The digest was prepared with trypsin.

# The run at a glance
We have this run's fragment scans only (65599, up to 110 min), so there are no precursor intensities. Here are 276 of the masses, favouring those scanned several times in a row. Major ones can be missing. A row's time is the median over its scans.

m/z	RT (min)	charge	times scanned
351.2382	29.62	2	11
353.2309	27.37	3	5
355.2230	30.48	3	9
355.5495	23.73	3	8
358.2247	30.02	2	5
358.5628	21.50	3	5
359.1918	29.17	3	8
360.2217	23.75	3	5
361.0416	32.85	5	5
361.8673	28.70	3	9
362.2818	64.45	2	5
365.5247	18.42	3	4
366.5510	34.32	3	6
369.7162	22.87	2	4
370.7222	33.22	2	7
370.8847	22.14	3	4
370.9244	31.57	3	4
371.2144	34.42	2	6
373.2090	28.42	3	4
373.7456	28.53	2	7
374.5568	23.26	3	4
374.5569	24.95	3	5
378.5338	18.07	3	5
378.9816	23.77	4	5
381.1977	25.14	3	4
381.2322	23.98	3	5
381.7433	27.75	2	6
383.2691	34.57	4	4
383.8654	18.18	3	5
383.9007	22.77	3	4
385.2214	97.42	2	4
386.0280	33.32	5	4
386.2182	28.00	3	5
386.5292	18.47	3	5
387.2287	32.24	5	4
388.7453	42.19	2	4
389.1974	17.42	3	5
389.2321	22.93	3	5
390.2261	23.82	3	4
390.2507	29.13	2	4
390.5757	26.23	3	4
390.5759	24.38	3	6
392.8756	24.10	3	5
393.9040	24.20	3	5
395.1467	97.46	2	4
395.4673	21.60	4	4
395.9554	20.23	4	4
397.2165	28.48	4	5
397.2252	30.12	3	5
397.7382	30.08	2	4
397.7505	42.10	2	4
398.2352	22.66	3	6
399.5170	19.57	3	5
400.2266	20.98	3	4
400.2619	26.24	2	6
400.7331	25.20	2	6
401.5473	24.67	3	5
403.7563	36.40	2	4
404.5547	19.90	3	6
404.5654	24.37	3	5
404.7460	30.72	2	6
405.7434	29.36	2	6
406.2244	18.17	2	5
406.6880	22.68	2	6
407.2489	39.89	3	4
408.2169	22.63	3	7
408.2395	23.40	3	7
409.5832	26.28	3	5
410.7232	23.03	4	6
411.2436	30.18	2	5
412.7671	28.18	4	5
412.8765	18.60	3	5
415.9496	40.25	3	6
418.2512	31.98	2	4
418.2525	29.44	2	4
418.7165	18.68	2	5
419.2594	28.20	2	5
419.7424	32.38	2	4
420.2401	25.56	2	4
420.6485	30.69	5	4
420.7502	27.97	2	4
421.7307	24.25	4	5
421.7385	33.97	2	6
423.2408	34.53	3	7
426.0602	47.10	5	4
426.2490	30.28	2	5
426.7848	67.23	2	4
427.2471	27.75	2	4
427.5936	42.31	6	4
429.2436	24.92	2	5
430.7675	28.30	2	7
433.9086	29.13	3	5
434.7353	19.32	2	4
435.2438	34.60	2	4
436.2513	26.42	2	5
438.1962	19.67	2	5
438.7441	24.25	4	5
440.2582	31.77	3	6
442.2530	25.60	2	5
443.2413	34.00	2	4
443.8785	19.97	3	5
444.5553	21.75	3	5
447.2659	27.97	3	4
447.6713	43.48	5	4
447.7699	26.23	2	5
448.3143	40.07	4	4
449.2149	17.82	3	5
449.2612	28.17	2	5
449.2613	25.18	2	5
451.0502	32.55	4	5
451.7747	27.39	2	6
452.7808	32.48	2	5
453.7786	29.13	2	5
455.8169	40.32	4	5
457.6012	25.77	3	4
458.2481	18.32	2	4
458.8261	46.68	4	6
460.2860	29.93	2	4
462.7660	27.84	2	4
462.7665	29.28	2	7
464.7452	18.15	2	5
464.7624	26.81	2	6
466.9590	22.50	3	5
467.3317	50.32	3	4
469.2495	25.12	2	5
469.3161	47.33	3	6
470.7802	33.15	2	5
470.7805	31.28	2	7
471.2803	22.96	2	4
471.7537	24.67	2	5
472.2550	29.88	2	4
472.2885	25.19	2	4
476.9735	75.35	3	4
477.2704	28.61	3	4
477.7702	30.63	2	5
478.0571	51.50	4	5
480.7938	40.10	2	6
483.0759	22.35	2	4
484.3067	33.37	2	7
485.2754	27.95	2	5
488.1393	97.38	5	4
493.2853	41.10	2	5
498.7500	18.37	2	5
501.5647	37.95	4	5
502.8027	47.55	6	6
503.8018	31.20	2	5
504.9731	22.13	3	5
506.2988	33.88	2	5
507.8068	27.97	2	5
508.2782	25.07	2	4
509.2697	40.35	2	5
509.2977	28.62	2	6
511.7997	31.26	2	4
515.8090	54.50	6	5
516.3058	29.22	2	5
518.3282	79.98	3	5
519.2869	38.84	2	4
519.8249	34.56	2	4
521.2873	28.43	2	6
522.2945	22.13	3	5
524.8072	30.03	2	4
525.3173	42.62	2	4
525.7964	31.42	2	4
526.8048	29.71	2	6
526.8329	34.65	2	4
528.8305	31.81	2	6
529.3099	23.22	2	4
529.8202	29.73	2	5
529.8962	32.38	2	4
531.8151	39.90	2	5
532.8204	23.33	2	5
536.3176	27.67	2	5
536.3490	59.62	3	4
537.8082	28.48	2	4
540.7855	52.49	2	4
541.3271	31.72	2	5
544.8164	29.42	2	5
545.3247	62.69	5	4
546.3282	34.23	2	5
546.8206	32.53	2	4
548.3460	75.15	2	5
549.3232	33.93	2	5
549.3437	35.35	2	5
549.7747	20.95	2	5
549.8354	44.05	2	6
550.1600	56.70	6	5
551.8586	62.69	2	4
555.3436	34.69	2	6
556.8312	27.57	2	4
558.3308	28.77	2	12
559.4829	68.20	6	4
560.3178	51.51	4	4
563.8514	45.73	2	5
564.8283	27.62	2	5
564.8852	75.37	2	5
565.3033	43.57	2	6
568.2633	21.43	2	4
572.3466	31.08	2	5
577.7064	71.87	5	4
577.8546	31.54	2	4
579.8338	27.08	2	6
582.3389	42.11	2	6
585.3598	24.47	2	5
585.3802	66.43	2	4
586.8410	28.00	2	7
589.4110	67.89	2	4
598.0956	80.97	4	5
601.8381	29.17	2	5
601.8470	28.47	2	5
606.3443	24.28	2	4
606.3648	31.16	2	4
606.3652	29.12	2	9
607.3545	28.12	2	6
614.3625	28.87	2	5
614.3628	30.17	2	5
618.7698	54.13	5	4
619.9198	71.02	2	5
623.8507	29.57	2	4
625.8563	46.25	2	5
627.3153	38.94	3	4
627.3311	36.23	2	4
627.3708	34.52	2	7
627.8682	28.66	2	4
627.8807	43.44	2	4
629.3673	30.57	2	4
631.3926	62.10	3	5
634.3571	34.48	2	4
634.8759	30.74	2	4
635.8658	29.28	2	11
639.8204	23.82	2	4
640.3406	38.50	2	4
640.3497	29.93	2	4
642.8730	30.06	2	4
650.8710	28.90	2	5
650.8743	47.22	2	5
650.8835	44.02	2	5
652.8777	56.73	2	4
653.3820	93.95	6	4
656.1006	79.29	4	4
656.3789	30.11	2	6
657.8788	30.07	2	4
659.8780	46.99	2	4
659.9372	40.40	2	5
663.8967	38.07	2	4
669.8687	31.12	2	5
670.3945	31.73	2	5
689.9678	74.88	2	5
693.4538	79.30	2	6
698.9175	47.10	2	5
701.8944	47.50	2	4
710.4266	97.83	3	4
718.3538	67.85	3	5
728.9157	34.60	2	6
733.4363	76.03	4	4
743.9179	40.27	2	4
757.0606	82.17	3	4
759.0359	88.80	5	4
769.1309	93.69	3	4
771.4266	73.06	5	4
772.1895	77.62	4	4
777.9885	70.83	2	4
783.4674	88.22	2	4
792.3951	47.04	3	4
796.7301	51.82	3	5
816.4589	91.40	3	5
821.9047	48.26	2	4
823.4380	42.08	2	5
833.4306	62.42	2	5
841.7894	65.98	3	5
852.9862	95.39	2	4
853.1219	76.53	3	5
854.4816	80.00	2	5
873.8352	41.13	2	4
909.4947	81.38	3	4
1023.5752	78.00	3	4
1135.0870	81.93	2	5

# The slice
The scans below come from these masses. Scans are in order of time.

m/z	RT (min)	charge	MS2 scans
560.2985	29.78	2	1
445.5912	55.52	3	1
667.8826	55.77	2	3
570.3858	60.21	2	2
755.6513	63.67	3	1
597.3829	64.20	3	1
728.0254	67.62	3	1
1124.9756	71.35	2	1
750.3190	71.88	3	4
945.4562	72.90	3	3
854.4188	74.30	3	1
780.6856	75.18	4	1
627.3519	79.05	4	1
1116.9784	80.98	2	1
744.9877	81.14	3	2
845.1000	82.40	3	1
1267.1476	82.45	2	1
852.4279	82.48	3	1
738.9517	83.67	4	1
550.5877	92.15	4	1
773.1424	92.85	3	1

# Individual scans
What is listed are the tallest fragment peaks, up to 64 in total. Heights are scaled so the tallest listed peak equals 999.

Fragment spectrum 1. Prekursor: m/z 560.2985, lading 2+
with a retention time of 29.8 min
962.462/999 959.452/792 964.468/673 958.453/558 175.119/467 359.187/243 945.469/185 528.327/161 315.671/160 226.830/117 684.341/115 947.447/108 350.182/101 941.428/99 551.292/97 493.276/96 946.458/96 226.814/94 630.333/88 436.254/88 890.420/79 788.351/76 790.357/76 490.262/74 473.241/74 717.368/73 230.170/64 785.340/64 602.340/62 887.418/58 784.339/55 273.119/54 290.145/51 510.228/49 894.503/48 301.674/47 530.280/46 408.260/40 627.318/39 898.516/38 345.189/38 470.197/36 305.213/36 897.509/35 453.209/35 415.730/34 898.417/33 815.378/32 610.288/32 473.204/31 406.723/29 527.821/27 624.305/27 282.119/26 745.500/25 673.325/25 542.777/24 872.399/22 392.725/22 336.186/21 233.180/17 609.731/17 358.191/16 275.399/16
Annotation: y1 at 175.119 | y2 at 290.145 | y4 at 490.262 | y5 at 627.318 | y6 at 684.341 | b1 at 436.254 | b2 at 493.276 | b3 at 630.333 | b4 at 717.368 | b4^2 at 359.187 | b5^2 at 415.730 | b6 at 945.469 | b6^2 at 473.241 | y2-17 at 273.119 | y5-17 at 610.288 | b4-18^2 at 350.182 | b5-18^2 at 406.723 | a1 at 408.260 | a3 at 602.340 | p-18^2 at 551.292 | internal GHS at 282.119 | internal HSID at 453.209 | whole tag at 305.213
Potential peptides:
1) [+304.2071]-MGHSIDR (0.98)

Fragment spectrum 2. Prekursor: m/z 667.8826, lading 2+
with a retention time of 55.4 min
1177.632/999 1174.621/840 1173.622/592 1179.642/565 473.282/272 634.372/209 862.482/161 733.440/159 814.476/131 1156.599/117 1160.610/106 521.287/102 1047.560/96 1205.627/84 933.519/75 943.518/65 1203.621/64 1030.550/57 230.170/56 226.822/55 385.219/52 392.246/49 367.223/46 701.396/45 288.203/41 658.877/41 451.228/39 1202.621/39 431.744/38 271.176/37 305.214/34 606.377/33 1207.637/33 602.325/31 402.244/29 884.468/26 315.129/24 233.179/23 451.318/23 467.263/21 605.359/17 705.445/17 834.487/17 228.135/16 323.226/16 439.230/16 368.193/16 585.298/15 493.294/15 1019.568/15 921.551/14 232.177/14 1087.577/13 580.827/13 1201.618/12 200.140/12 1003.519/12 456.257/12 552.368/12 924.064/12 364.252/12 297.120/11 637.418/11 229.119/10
Annotation: y2 at 288.203 | y3 at 402.244 | y4 at 473.282 | y5 at 602.325 | y6 at 701.396 | y7 at 814.476 | y8 at 943.518 | b1 at 392.246 | b2 at 521.287 | b3 at 634.372 | b4 at 733.440 | b5 at 862.482 | b6 at 933.519 | b7 at 1047.560 | y2-17 at 271.176 | y3-17 at 385.219 | y4-17 at 456.257 | y5-17 at 585.298 | a1 at 364.252 | a2 at 493.294 | a3 at 606.377 | a4 at 705.445 | a5 at 834.487 | a7 at 1019.568 | p-18^2 at 658.877 | internal EAN-18 at 297.120 | internal EAN at 315.129 | whole tag at 305.214
Potential peptides:
1) [+304.2071]-SELVEANLR (0.99)

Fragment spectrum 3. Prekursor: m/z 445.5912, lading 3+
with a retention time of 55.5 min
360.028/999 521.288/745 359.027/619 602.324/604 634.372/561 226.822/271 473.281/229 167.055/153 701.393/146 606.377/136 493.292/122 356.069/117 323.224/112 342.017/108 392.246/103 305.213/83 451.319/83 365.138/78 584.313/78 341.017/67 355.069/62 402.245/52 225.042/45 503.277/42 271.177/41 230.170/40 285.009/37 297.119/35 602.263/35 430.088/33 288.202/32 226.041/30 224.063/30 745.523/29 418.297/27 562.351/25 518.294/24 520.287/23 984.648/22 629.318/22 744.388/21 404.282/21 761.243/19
Same neutral mass as scan 2, in a different charge state and at about the same time. Shared peaks include that scan's b1, b2, b3, y2, y3, y4, y5 and y6.
Annotation: y2 at 288.202 | y3 at 402.245 | y4 at 473.281 | y5 at 602.324 | y6 at 701.393 | b1 at 392.246 | b2 at 521.288 | b3 at 634.372 | y2-17 at 271.177 | y5-18 at 584.313 | b2-18 at 503.277 | a2 at 493.292 | a3 at 606.377 | whole tag at 305.213
Potential peptides:
1) [+304.2071]-SELVEANLR (0.99)

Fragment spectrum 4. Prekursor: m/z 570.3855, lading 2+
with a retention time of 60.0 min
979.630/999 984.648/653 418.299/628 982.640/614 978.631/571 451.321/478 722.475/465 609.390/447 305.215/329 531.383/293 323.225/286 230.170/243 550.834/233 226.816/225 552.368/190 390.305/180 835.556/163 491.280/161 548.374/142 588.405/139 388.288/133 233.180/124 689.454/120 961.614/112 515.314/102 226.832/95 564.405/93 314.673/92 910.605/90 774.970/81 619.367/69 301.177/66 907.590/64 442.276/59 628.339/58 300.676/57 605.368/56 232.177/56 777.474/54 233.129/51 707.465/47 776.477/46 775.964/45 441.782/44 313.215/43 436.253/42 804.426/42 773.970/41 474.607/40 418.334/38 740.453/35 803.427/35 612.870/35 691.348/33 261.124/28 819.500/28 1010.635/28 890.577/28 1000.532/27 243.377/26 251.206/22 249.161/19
Annotation: none
Potential peptides: unknown

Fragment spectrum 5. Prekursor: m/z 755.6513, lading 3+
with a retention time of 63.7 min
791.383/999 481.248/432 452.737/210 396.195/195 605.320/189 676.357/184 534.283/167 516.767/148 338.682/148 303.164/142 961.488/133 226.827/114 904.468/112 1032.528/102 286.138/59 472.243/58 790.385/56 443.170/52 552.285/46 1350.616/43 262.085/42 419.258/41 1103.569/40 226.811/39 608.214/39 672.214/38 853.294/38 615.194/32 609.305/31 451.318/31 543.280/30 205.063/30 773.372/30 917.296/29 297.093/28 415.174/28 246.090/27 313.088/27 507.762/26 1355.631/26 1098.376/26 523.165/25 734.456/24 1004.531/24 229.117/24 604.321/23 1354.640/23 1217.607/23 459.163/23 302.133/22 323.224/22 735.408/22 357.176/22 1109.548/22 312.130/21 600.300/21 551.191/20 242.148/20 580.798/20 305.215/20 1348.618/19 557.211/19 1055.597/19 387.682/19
Annotation: y2 at 297.093 | y6 at 615.194 | y7 at 672.214 | y10 at 917.296 | b1 at 419.258 | b2 at 534.283 | b3 at 605.320 | b4 at 676.357 | b5 at 791.383 | b6 at 904.468 | b7 at 961.488 | b8 at 1032.528 | b9 at 1103.569 | b11 at 1217.607 | y6-64 at 551.191 | y7-64 at 608.214 | y10-64 at 853.294 | y13-64 at 1098.376 | b5-18 at 773.372 | a8 at 1004.531 | internal GM[+15.9949] at 205.063 | internal DL at 229.117 | internal LGA at 242.148 | internal GGM at 246.090 | internal GGM[+15.9949] at 262.085 | internal DLG at 286.138 | internal ADLG at 357.176 | whole tag at 305.215
Potential peptides:
1) [+304.2071]-NDAADLGAAGGMGGMGGM[+15.9949]GGM[+15.9949]M (0.65)
2) [+304.2071]-NDAADLGAAGGMGGMGGM[+15.9949]GGMM[+15.9949] (0.15)
3) [+304.2071]-NDAADLGAAGGMGGMGGMGGM[+15.9949]M[+15.9949] (0.15)
Positional isomers that this scan does not fully resolve.

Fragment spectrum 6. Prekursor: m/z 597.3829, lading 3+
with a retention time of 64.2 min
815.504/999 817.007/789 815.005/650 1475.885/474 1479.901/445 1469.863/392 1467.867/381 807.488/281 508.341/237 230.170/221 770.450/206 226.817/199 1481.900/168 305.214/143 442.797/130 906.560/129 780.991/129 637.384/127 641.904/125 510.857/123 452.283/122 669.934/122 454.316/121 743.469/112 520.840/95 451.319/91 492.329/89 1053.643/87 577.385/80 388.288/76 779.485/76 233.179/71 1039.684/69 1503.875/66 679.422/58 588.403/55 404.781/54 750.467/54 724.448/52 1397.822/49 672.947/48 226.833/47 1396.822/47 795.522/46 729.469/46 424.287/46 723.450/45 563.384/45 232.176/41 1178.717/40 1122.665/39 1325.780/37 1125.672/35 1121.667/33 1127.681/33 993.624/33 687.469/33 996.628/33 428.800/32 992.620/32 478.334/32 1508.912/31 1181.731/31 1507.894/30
Annotation: y1 at 451.319 | y2 at 508.341 | y3 at 637.384 | y4 at 750.467 | y5 at 807.488 | y6 at 906.560 | y7^2 at 669.934 | b1 at 452.283 | b2^2 at 442.797 | b3^2 at 492.329 | b4^2 at 520.840 | b5^2 at 577.385 | b6^2 at 641.904 | a1 at 424.287 | whole tag at 305.214
Potential peptides:
1) [+304.2071]-FK[+304.2071]VGLEGK[+304.2071] (0.99)

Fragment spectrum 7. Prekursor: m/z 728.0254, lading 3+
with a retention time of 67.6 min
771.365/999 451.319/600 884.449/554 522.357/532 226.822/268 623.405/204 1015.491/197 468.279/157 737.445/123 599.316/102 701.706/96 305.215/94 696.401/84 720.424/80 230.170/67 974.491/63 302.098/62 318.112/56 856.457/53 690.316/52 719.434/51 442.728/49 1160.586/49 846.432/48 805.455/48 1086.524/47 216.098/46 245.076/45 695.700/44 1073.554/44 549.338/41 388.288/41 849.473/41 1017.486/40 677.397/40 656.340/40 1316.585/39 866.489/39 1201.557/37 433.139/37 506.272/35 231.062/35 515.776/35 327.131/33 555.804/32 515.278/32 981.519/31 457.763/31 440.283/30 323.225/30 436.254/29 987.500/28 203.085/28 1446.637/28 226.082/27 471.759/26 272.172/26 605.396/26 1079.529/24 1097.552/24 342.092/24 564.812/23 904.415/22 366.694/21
Annotation: y1 at 451.319 | y2 at 522.357 | y3 at 623.405 | y4 at 737.445 | y5 at 866.489 | y6 at 981.519 | b1 at 468.279 | b2 at 599.316 | b3 at 656.340 | b4 at 771.365 | b5 at 884.449 | b6 at 1015.491 | b7 at 1086.524 | b8 at 1201.557 | b9 at 1316.585 | y3-18 at 605.396 | y4-18 at 719.434 | y4-17 at 720.424 | y5-17 at 849.473 | y7-17 at 1079.529 | a1 at 440.283 | a5 at 856.457 | a6 at 987.500 | internal MA at 203.085 | internal NT at 216.098 | internal DD at 231.062 | internal DE at 245.076 | internal ADD at 302.098 | internal MAD at 318.112 | internal MADD at 433.139 | whole tag at 305.215
Potential peptides:
1) [+304.2071]-YMGDIMADDENTAK[+304.2071] (0.99)

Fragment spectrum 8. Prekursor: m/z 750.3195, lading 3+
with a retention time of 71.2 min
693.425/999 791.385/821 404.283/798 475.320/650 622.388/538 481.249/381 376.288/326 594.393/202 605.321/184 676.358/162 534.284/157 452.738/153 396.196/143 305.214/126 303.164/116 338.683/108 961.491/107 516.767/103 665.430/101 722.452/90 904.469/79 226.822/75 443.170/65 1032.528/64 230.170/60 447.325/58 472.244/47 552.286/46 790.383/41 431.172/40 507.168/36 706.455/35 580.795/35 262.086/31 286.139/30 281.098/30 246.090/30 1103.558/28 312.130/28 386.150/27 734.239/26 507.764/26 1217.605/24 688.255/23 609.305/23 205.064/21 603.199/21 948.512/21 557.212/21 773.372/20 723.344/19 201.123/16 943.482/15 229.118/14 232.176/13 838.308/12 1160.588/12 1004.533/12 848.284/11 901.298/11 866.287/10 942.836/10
Annotation: y2 at 281.098 | y10 at 901.298 | b2 at 534.284 | b3 at 605.321 | b4 at 676.358 | b5 at 791.385 | b6 at 904.469 | b7 at 961.491 | b8 at 1032.528 | b9 at 1103.558 | b10 at 1160.588 | b11 at 1217.605 | b5-18 at 773.372 | b7-18 at 943.482 | a8 at 1004.533 | internal GGM at 246.090 | internal GGM[+15.9949] at 262.086 | internal DLG at 286.139 | whole tag at 305.214
Potential peptides:
1) [+304.2071]-NDAADLGAAGGMGGM[+15.9949]GGMGGMM (0.40)
2) [+304.2071]-NDAADLGAAGGMGGMGGM[+15.9949]GGMM (0.40)
3) [+304.2071]-NDAADLGAAGGM[+15.9949]GGMGGMGGMM (0.10)
4) [+304.2071]-NDAADLGAAGGMGGMGGMGGM[+15.9949]M (0.05)
Positional isomers that this scan does not fully resolve.

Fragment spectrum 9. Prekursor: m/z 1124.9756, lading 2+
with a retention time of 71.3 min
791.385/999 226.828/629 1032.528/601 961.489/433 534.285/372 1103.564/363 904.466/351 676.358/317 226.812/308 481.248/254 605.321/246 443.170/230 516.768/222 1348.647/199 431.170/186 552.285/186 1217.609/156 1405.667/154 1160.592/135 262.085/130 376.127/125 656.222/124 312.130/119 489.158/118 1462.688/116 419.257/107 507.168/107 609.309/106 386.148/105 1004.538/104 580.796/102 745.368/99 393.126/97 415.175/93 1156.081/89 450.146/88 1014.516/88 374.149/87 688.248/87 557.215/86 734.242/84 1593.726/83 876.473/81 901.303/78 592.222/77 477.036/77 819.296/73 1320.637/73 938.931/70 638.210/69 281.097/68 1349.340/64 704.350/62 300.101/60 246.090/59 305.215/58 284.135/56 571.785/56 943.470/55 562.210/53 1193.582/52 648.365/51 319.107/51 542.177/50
Annotation: y2 at 281.097 | y5 at 542.177 | y7 at 656.222 | y10 at 901.303 | b1 at 419.257 | b2 at 534.285 | b3 at 605.321 | b4 at 676.358 | b5 at 791.385 | b6 at 904.466 | b7 at 961.489 | b8 at 1032.528 | b9 at 1103.564 | b10 at 1160.592 | b11 at 1217.609 | b12 at 1348.647 | b13 at 1405.667 | b14 at 1462.688 | b15 at 1593.726 | y7-64 at 592.222 | b8-18 at 1014.516 | a4 at 648.365 | a6 at 876.473 | a8 at 1004.538 | internal GGM at 246.090 | internal GGM[+15.9949] at 262.085 | internal GGM[+15.9949]G at 319.107 | internal MGGM[+15.9949] at 393.126 | whole tag at 305.215
Potential peptides:
1) [+304.2071]-NDAADLGAAGGMGGMGGM[+15.9949]GGMM (0.55)
2) [+304.2071]-NDAADLGAAGGMGGMGGMGGM[+15.9949]M (0.40)
Positional isomers that this scan does not fully resolve.

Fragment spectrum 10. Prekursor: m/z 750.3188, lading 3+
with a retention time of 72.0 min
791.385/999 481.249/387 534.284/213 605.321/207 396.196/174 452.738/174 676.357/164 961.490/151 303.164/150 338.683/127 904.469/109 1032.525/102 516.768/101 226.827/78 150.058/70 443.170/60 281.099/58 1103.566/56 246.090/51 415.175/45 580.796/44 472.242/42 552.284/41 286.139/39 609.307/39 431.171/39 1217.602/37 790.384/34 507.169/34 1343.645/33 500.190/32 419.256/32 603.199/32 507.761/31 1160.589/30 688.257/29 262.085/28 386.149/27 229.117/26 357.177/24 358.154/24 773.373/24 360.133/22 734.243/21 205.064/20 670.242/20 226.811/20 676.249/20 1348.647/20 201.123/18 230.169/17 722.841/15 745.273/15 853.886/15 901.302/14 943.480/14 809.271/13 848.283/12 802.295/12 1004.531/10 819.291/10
Annotation: y1 at 150.058 | y2 at 281.099 | y10 at 901.302 | b1 at 419.256 | b2 at 534.284 | b3 at 605.321 | b4 at 676.357 | b5 at 791.385 | b6 at 904.469 | b7 at 961.490 | b8 at 1032.525 | b9 at 1103.566 | b10 at 1160.589 | b11 at 1217.602 | b12 at 1348.647 | b5-18 at 773.373 | b7-18 at 943.480 | a8 at 1004.531 | internal DL-28 at 201.123 | internal GM[+15.9949] at 205.064 | internal DL at 229.117 | internal GGM at 246.090 | internal GGM[+15.9949] at 262.085 | internal DLG at 286.139 | internal ADLG at 357.177
Potential peptides:
1) [+304.2071]-NDAADLGAAGGMGGMGGM[+15.9949]GGMM (0.50)
2) [+304.2071]-NDAADLGAAGGMGGM[+15.9949]GGMGGMM (0.45)
Positional isomers that this scan does not fully resolve.

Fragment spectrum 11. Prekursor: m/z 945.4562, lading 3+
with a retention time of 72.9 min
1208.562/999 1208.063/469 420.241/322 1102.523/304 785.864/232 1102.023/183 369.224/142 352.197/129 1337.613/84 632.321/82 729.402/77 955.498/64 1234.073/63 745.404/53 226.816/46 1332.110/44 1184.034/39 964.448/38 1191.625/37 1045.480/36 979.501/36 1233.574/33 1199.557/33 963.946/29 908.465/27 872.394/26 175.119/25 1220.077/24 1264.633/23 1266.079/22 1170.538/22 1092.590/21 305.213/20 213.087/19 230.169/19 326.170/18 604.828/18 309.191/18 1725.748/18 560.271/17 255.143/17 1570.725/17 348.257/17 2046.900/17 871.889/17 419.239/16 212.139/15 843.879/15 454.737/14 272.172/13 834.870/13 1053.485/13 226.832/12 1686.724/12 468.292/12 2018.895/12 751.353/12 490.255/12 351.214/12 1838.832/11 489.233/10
Annotation: none
Potential peptides: no peptide assigned

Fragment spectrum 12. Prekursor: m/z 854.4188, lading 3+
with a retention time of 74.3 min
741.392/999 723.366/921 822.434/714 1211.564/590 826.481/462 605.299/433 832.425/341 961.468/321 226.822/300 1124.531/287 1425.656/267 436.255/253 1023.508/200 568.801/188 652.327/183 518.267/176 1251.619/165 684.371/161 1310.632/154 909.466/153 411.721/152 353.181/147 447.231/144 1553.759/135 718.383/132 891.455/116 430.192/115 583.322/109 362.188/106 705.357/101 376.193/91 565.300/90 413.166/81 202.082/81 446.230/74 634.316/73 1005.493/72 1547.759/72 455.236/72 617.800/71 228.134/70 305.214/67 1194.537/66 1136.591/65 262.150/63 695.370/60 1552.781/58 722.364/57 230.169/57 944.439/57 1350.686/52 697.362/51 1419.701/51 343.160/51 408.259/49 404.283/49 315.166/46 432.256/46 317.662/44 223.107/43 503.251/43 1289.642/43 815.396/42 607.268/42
Annotation: y2 at 262.150 | y3 at 376.193 | y4 at 447.231 | y5 at 518.267 | y6 at 605.299 | y7 at 718.383 | y8 at 832.425 | y9 at 961.468 | y10 at 1124.531 | y11 at 1211.564 | y12 at 1310.632 | y13 at 1425.656 | b1 at 436.255 | b2 at 565.300 | b3 at 652.327 | b4 at 723.366 | b5 at 822.434 | b6 at 909.466 | b7 at 1023.508 | b8 at 1136.591 | b9 at 1251.619 | b10 at 1350.686 | y8-17 at 815.396 | y9-17 at 944.439 | y11-17 at 1194.537 | b3-18 at 634.316 | b4-18 at 705.357 | b6-18 at 891.455 | b7-18 at 1005.493 | b11-18 at 1419.701 | a1 at 408.259 | a4 at 695.370 | internal SN at 202.082 | internal NL at 228.134 | internal SNL at 315.166 | internal NLD at 343.160 | internal SNLD at 430.192 | whole tag at 305.214
Potential peptides:
1) [+304.2071]-MESAVSNLDVSYENLSAANSR (0.99)

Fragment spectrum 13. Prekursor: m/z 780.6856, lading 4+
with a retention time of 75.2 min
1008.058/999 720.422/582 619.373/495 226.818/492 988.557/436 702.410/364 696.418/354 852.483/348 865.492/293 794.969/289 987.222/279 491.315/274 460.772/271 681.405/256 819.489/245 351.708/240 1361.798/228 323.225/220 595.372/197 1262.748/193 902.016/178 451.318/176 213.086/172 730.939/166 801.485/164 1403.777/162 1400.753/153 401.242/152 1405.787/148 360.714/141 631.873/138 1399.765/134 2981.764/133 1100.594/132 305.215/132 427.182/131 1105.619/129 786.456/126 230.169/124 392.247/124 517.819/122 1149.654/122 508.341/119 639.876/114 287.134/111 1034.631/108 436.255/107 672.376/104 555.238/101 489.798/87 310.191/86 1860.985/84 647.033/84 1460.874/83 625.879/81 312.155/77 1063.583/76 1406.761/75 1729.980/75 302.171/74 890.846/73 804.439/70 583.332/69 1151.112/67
Annotation: y6 at 1034.631 | y6^2 at 517.819 | y7 at 1149.654 | y8 at 1262.748 | y8^2 at 631.873 | y9 at 1361.798 | y9^2 at 681.405 | y10 at 1460.874 | y10^2 at 730.939 | y11^2 at 794.969 | y12^2 at 852.483 | y13^2 at 902.016 | y15^2 at 1008.058 | y15^3 at 672.376 | y17^2 at 1100.594 | y18^2 at 1151.112 | b1 at 392.247 | b2 at 491.315 | b3 at 619.373 | b4 at 720.422 | b5 at 819.489 | b8 at 1105.619 | y11-17^2 at 786.456 | y16-17^2 at 1063.583 | b4-18 at 702.410 | b5-18 at 801.485 | internal PD at 213.086 | internal TGQ at 287.134 | internal TVT at 302.171 | internal PDV at 312.155 | internal PDVD at 427.182 | internal PDVDQ at 555.238 | whole tag at 305.215
Potential peptides:
1) [+304.2071]-SVQTVTGQPDVDQVVLDEAIK[+304.2071]NR (0.99)

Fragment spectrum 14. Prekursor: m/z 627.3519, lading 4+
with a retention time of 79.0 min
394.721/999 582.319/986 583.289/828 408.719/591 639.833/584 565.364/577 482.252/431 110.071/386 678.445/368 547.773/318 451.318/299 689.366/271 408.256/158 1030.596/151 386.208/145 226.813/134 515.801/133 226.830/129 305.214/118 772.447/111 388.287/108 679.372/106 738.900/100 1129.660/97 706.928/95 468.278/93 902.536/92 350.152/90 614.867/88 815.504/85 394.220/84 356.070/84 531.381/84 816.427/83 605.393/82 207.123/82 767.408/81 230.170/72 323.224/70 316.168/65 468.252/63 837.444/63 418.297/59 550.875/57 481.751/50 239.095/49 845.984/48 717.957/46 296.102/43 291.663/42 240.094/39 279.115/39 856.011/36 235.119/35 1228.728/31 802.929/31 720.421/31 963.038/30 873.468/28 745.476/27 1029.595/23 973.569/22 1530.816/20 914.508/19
Annotation: y1 at 451.318 | y2 at 565.364 | y3 at 678.445 | y4 at 815.504 | y4^2 at 408.256 | y5 at 902.536 | y6 at 973.569 | y7 at 1030.596 | y7^2 at 515.801 | y8 at 1129.660 | y9 at 1228.728 | y9^2 at 614.867 | y11^2 at 706.928 | y12^2 at 772.447 | y13^2 at 845.984 | y14^2 at 914.508 | y15^2 at 963.038 | b1 at 468.278 | b2 at 582.319 | b3 at 679.372 | b4 at 816.427 | b4^2 at 408.719 | b5^2 at 482.252 | b6^2 at 547.773 | b7^2 at 583.289 | b8^2 at 639.833 | b9^2 at 689.366 | b10^2 at 738.900 | b11^2 at 767.408 | b12^2 at 802.929 | b13-18^2 at 837.444 | internal PH-28 at 207.123 | internal PH at 235.119 | internal FM at 279.115 | internal MAL at 316.168 | internal FMA at 350.152 | immonium H at 110.071 | whole tag at 305.214
Potential peptides:
1) [+304.2071]-YNPHFMALVVGASHLNK[+304.2071] (0.99)

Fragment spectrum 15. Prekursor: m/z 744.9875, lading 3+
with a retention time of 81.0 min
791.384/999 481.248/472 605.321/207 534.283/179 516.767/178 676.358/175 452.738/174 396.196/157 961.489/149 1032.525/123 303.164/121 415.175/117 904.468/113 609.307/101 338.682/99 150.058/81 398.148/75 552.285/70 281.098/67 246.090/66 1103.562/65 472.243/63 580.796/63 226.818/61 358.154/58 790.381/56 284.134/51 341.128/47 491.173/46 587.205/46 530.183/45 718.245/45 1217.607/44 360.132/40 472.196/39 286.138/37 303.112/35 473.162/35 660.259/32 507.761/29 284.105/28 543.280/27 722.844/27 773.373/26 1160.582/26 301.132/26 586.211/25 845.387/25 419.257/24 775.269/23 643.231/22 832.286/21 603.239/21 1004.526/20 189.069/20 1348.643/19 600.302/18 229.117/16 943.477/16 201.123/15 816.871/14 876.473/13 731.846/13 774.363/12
Annotation: y1 at 150.058 | y2 at 281.098 | b1 at 419.257 | b2 at 534.283 | b3 at 605.321 | b4 at 676.358 | b5 at 791.384 | b6 at 904.468 | b7 at 961.489 | b8 at 1032.525 | b9 at 1103.562 | b10 at 1160.582 | b11 at 1217.607 | b12 at 1348.643 | b5-18 at 773.373 | b5-17 at 774.363 | b7-18 at 943.477 | a6 at 876.473 | a8 at 1004.526 | internal GM at 189.069 | internal DL-28 at 201.123 | internal DL at 229.117 | internal GGM at 246.090 | internal DLG at 286.138 | internal GGMG at 303.112
Potential peptides:
1) [+304.2071]-NDAADLGAAGGMGGMGGMGGMM (0.99)

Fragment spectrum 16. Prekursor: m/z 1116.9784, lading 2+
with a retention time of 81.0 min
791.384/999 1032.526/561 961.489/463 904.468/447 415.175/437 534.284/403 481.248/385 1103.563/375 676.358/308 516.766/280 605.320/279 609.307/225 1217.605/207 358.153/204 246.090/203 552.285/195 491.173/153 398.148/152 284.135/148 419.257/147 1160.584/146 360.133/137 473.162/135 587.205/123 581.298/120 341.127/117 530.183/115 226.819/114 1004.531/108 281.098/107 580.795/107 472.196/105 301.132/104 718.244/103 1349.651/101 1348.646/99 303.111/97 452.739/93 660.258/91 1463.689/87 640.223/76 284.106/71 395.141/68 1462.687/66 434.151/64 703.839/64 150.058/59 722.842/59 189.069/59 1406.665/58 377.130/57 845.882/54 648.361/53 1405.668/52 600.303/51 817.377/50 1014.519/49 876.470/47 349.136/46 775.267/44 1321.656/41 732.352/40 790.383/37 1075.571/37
The same neutral mass as scan 15, at another charge and at about the same time. The peaks in common include scan 15's b7, b8, b9, b10, b11, b12, y1 and y2.
Annotation: y1 at 150.058 | y2 at 281.098 | y4 at 395.141 | y7 at 640.223 | b1 at 419.257 | b2 at 534.284 | b3 at 605.320 | b4 at 676.358 | b5 at 791.384 | b6 at 904.468 | b7 at 961.489 | b8 at 1032.526 | b9 at 1103.563 | b10 at 1160.584 | b11 at 1217.605 | b12 at 1348.646 | b13 at 1405.668 | b14 at 1462.687 | y4-18 at 377.130 | b8-18 at 1014.519 | a4 at 648.361 | a6 at 876.470 | a8 at 1004.531 | a9 at 1075.571 | internal GM at 189.069 | internal GGM at 246.090 | internal GGMG at 303.111 | b12 13C at 1349.651 | b13 13C at 1406.665 | b14 13C at 1463.689
Potential peptides:
1) [+304.2071]-NDAADLGAAGGMGGMGGMGGMM (0.99)

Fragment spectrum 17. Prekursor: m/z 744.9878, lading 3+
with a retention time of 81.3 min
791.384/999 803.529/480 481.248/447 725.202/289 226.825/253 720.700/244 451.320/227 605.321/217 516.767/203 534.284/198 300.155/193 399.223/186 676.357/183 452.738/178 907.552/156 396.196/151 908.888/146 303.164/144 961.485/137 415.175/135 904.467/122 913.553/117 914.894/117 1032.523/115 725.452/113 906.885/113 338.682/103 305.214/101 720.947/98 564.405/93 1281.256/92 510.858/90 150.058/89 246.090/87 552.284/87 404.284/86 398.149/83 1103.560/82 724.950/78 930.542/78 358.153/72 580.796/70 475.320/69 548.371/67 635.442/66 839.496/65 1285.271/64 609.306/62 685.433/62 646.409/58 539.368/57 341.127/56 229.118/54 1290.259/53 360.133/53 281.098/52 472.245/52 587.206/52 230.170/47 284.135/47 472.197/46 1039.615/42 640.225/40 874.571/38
The same neutral mass as scan 16, in a different charge state and at about the same time. Shared peaks include that scan's b5, b6, b7, b8, b9, y1, y2 and y7.
Annotation: y1 at 150.058 | y2 at 281.098 | y7 at 640.225 | b2 at 534.284 | b3 at 605.321 | b4 at 676.357 | b5 at 791.384 | b6 at 904.467 | b7 at 961.485 | b8 at 1032.523 | b9 at 1103.560 | internal GGM at 246.090 | internal ADL at 300.155 | whole tag at 305.214
Potential peptides:
1) [+304.2071]-NDAADLGAAGGMGGMGGMGGMM (0.99)

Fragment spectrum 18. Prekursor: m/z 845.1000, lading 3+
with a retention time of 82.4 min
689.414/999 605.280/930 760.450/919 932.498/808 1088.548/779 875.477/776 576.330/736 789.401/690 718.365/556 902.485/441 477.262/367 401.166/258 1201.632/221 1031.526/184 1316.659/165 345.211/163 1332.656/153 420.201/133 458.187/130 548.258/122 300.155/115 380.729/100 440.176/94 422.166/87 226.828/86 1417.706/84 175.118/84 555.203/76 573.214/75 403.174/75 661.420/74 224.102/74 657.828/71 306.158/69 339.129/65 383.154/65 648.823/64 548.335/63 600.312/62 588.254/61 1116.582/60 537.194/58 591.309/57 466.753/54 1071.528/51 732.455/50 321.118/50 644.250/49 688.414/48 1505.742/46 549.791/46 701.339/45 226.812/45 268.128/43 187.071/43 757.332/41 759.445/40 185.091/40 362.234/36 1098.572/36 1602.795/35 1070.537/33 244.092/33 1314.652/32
Annotation: y1 at 175.118 | y2 at 306.158 | y3 at 420.201 | y4 at 548.258 | y5 at 605.280 | y6 at 718.365 | y7 at 789.401 | y8 at 902.485 | y9 at 1031.526 | y10 at 1088.548 | y11 at 1201.632 | y12 at 1316.659 | y13 at 1417.706 | b1 at 362.234 | b2 at 477.262 | b3 at 576.330 | b4 at 689.414 | b5 at 760.450 | b6 at 875.477 | b7 at 932.498 | b9 at 1116.582 | b11 at 1332.656 | y3-17 at 403.174 | y5-17 at 588.254 | y6-17 at 701.339 | y10-18 at 1070.537 | y10-17 at 1071.528 | b9-18 at 1098.572 | b11-18 at 1314.652 | a3 at 548.335 | a4 at 661.420 | a5 at 732.455 | internal PS at 185.091 | internal AD at 187.071 | internal ADG at 244.092 | internal LAD at 300.155 | internal PSTD at 401.166
Potential peptides:
1) [+304.2071]-GDVLADGPSTDLGELALGQNMR (0.99)

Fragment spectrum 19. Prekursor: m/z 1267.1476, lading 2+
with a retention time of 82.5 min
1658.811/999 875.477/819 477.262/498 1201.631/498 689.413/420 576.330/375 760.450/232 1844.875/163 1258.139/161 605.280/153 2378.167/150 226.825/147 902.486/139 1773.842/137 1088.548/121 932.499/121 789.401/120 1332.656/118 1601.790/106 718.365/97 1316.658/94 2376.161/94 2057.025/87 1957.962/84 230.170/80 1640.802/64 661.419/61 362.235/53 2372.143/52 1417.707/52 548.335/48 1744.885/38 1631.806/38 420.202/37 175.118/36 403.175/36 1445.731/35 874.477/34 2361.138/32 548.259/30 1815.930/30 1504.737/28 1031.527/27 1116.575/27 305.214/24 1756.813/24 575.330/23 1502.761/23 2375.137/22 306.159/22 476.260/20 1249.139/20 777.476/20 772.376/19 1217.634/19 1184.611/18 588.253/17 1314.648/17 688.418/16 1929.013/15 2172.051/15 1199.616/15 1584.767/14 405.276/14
The same neutral mass as scan 18, in a different charge state and at about the same time. Recurring here: scan 18's y6, y7, y8, y9, y10, y11, y12 and y13.
Annotation: y1 at 175.118 | y2 at 306.159 | y3 at 420.202 | y4 at 548.259 | y5 at 605.280 | y6 at 718.365 | y7 at 789.401 | y8 at 902.486 | y9 at 1031.527 | y10 at 1088.548 | y11 at 1201.631 | y12 at 1316.658 | y13 at 1417.707 | y14 at 1504.737 | y15 at 1601.790 | y16 at 1658.811 | y17 at 1773.842 | y18 at 1844.875 | y19 at 1957.962 | y20 at 2057.025 | y21 at 2172.051 | b1 at 362.235 | b2 at 477.262 | b3 at 576.330 | b4 at 689.413 | b5 at 760.450 | b6 at 875.477 | b7 at 932.499 | b9 at 1116.575 | b10 at 1217.634 | b11 at 1332.656 | b12 at 1445.731 | b13 at 1502.761 | b14 at 1631.806 | b15 at 1744.885 | b16 at 1815.930 | b17 at 1929.013 | y3-17 at 403.175 | y5-17 at 588.253 | y7-17 at 772.376 | y11-17 at 1184.611 | y15-17 at 1584.767 | y16-18 at 1640.802 | y17-17 at 1756.813 | b10-18 at 1199.616 | b11-18 at 1314.648 | a3 at 548.335 | a4 at 661.419 | p-18^2 at 1258.139 | whole tag at 305.214
Potential peptides:
1) [+304.2071]-GDVLADGPSTDLGELALGQNMR (0.99)

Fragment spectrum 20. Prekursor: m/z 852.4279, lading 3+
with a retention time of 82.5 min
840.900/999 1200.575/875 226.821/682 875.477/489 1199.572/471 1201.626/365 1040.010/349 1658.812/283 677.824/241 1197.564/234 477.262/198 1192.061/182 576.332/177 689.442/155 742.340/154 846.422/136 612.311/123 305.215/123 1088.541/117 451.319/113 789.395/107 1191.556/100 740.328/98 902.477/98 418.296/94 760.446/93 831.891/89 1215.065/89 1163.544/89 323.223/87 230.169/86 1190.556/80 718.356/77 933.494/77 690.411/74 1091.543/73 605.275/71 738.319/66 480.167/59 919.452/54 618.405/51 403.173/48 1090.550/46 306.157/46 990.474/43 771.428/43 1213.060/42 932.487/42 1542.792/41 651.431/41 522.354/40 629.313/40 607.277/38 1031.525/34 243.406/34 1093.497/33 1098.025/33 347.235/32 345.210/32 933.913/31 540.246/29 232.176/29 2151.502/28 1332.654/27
Against scan 19, the neutral mass is about 21.98 Da heavier. Shared peaks include scan 19's y2, y5, y6, y7, y8, y9, y10 and y11.
Annotation: y2 at 306.157 | y5 at 605.275 | y6 at 718.356 | y7 at 789.395 | y8 at 902.477 | y9 at 1031.525 | y10 at 1088.541 | y11 at 1201.626 | y16^2 at 840.900 | y18^2 at 933.913 | y19^2 at 990.474 | y20^2 at 1040.010 | b2 at 477.262 | b3 at 576.332 | b5 at 760.446 | b6 at 875.477 | b7 at 932.487 | y3-17 at 403.173 | y16-18^2 at 831.891 | p-18^3 at 846.422 | whole tag at 305.215
Potential peptides:
1) [+304.2071]-GDVLADGPSTDLGELALGQNMR plus a sodium ion in place of a proton (+21.982 Da), site not determined (0.90)

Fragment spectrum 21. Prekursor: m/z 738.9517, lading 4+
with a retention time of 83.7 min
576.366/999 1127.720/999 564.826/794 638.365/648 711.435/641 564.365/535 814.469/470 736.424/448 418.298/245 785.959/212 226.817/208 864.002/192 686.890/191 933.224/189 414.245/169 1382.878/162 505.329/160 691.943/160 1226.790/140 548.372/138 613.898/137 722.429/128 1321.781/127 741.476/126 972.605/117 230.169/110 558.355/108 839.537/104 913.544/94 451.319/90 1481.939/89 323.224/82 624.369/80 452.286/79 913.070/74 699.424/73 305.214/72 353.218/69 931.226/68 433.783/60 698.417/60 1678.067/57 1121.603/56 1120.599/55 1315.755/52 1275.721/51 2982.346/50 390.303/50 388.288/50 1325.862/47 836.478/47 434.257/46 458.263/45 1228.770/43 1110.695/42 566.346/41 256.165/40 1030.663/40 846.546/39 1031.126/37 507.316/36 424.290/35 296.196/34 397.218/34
Annotation: y4 at 414.245 | y5 at 846.546 | y7 at 1030.663 | y8 at 1127.720 | y8^2 at 564.365 | y9 at 1226.790 | y9^2 at 613.898 | y10 at 1325.862 | y11 at 1382.878 | y11^2 at 691.943 | y12 at 1481.939 | y12^2 at 741.476 | y14 at 1678.067 | y14^2 at 839.537 | y15^2 at 913.070 | b1 at 434.257 | b2^2 at 433.783 | b3^2 at 507.316 | b4^2 at 564.826 | b5 at 1275.721 | b5^2 at 638.365 | b6^2 at 686.890 | b7^2 at 736.424 | b8^2 at 785.959 | b9^2 at 814.469 | b10^2 at 864.002 | b11^2 at 913.544 | y4-17 at 397.218 | y8-17 at 1110.695 | internal VVG at 256.165 | internal PVV at 296.196 | internal PVVG at 353.218 | internal PVVGV at 452.286 | whole tag at 305.214
Potential peptides:
1) [+304.2071]-EK[+304.2071]FDFPVVGVVPAIK[+304.2071]PAAR (0.99)

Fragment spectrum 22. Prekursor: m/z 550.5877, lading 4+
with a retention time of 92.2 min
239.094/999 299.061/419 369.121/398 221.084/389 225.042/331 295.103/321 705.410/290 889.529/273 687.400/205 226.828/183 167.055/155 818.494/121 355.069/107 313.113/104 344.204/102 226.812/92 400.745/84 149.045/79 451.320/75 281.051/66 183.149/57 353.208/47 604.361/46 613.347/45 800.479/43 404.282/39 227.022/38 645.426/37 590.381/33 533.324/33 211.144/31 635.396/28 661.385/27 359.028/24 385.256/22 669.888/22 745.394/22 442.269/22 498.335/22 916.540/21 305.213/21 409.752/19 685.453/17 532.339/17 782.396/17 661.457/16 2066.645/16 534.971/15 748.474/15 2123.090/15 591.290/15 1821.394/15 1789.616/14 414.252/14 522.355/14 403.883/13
Annotation: y3 at 385.256 | y4 at 498.335 | y5 at 635.396 | y6 at 748.474 | b2 at 532.339 | b3 at 645.426 | b5^2 at 442.269 | b8^2 at 613.347 | b9^2 at 669.888 | b9-17^2 at 661.385 | whole tag at 305.213
Potential peptides:
1) [+304.2071]-INLHTVQDLLLHLPLR (0.90)

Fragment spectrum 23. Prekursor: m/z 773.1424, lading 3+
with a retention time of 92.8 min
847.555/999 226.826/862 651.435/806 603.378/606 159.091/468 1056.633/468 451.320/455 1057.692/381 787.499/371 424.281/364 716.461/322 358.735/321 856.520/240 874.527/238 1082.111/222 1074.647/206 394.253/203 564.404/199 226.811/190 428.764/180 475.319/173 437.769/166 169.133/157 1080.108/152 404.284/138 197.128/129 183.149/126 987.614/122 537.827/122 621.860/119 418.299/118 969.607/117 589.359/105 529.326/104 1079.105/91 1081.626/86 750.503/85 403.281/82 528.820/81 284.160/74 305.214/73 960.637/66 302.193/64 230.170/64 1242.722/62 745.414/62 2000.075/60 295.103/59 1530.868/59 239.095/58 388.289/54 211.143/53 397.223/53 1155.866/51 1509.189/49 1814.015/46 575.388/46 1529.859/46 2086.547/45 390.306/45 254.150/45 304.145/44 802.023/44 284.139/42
Annotation: y1 at 451.320 | y2 at 564.404 | y3 at 651.435 | y4 at 750.503 | y5 at 847.555 | y5^2 at 424.281 | y6 at 960.637 | y7 at 1057.692 | b1 at 404.284 | b2 at 475.319 | b3 at 603.378 | b4 at 716.461 | b5 at 787.499 | b6 at 874.527 | b7 at 987.614 | b8 at 1074.647 | b6-18 at 856.520 | b7-18 at 969.607 | b8-18 at 1056.633 | b9-18 at 1242.722 | a3 at 575.388 | internal PV-28 at 169.133 | internal PI-28 at 183.149 | internal PV at 197.128 | internal PI at 211.143 | internal WP at 284.139 | internal PVS at 284.160 | internal WPI at 397.223 | immonium W at 159.091 | whole tag at 305.214
Potential peptides:
1) [+304.2071]-VAQLASLSWPIPVSLK[+304.2071] (0.99)

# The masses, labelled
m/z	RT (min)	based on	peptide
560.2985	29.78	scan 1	[+304.2071]-MGHSIDR
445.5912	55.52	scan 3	[+304.2071]-SELVEANLR
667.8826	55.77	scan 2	[+304.2071]-SELVEANLR
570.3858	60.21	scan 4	unassigned
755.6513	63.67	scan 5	[+304.2071]-NDAADLGAAGGMGGMGGM[+15.9949]GGM[+15.9949]M (site uncertain)
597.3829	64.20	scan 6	[+304.2071]-FK[+304.2071]VGLEGK[+304.2071]
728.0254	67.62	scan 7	[+304.2071]-YMGDIMADDENTAK[+304.2071]
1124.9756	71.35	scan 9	[+304.2071]-NDAADLGAAGGMGGMGGM[+15.9949]GGMM (site uncertain)
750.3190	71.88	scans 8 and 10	[+304.2071]-NDAADLGAAGGMGGMGGM[+15.9949]GGMM (site uncertain)
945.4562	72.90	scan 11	unassigned
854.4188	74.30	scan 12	[+304.2071]-MESAVSNLDVSYENLSAANSR
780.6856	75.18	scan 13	[+304.2071]-SVQTVTGQPDVDQVVLDEAIK[+304.2071]NR
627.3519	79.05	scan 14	[+304.2071]-YNPHFMALVVGASHLNK[+304.2071]
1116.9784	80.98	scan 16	[+304.2071]-NDAADLGAAGGMGGMGGMGGMM
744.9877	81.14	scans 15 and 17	[+304.2071]-NDAADLGAAGGMGGMGGMGGMM
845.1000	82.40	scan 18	[+304.2071]-GDVLADGPSTDLGELALGQNMR
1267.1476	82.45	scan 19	[+304.2071]-GDVLADGPSTDLGELALGQNMR
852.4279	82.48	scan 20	[+304.2071]-GDVLADGPSTDLGELALGQNMR with a sodium ion in place of a proton (+21.982 Da) (unlocalised)
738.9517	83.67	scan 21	[+304.2071]-EK[+304.2071]FDFPVVGVVPAIK[+304.2071]PAAR
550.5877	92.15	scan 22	[+304.2071]-INLHTVQDLLLHLPLR
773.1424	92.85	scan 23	[+304.2071]-VAQLASLSWPIPVSLK[+304.2071]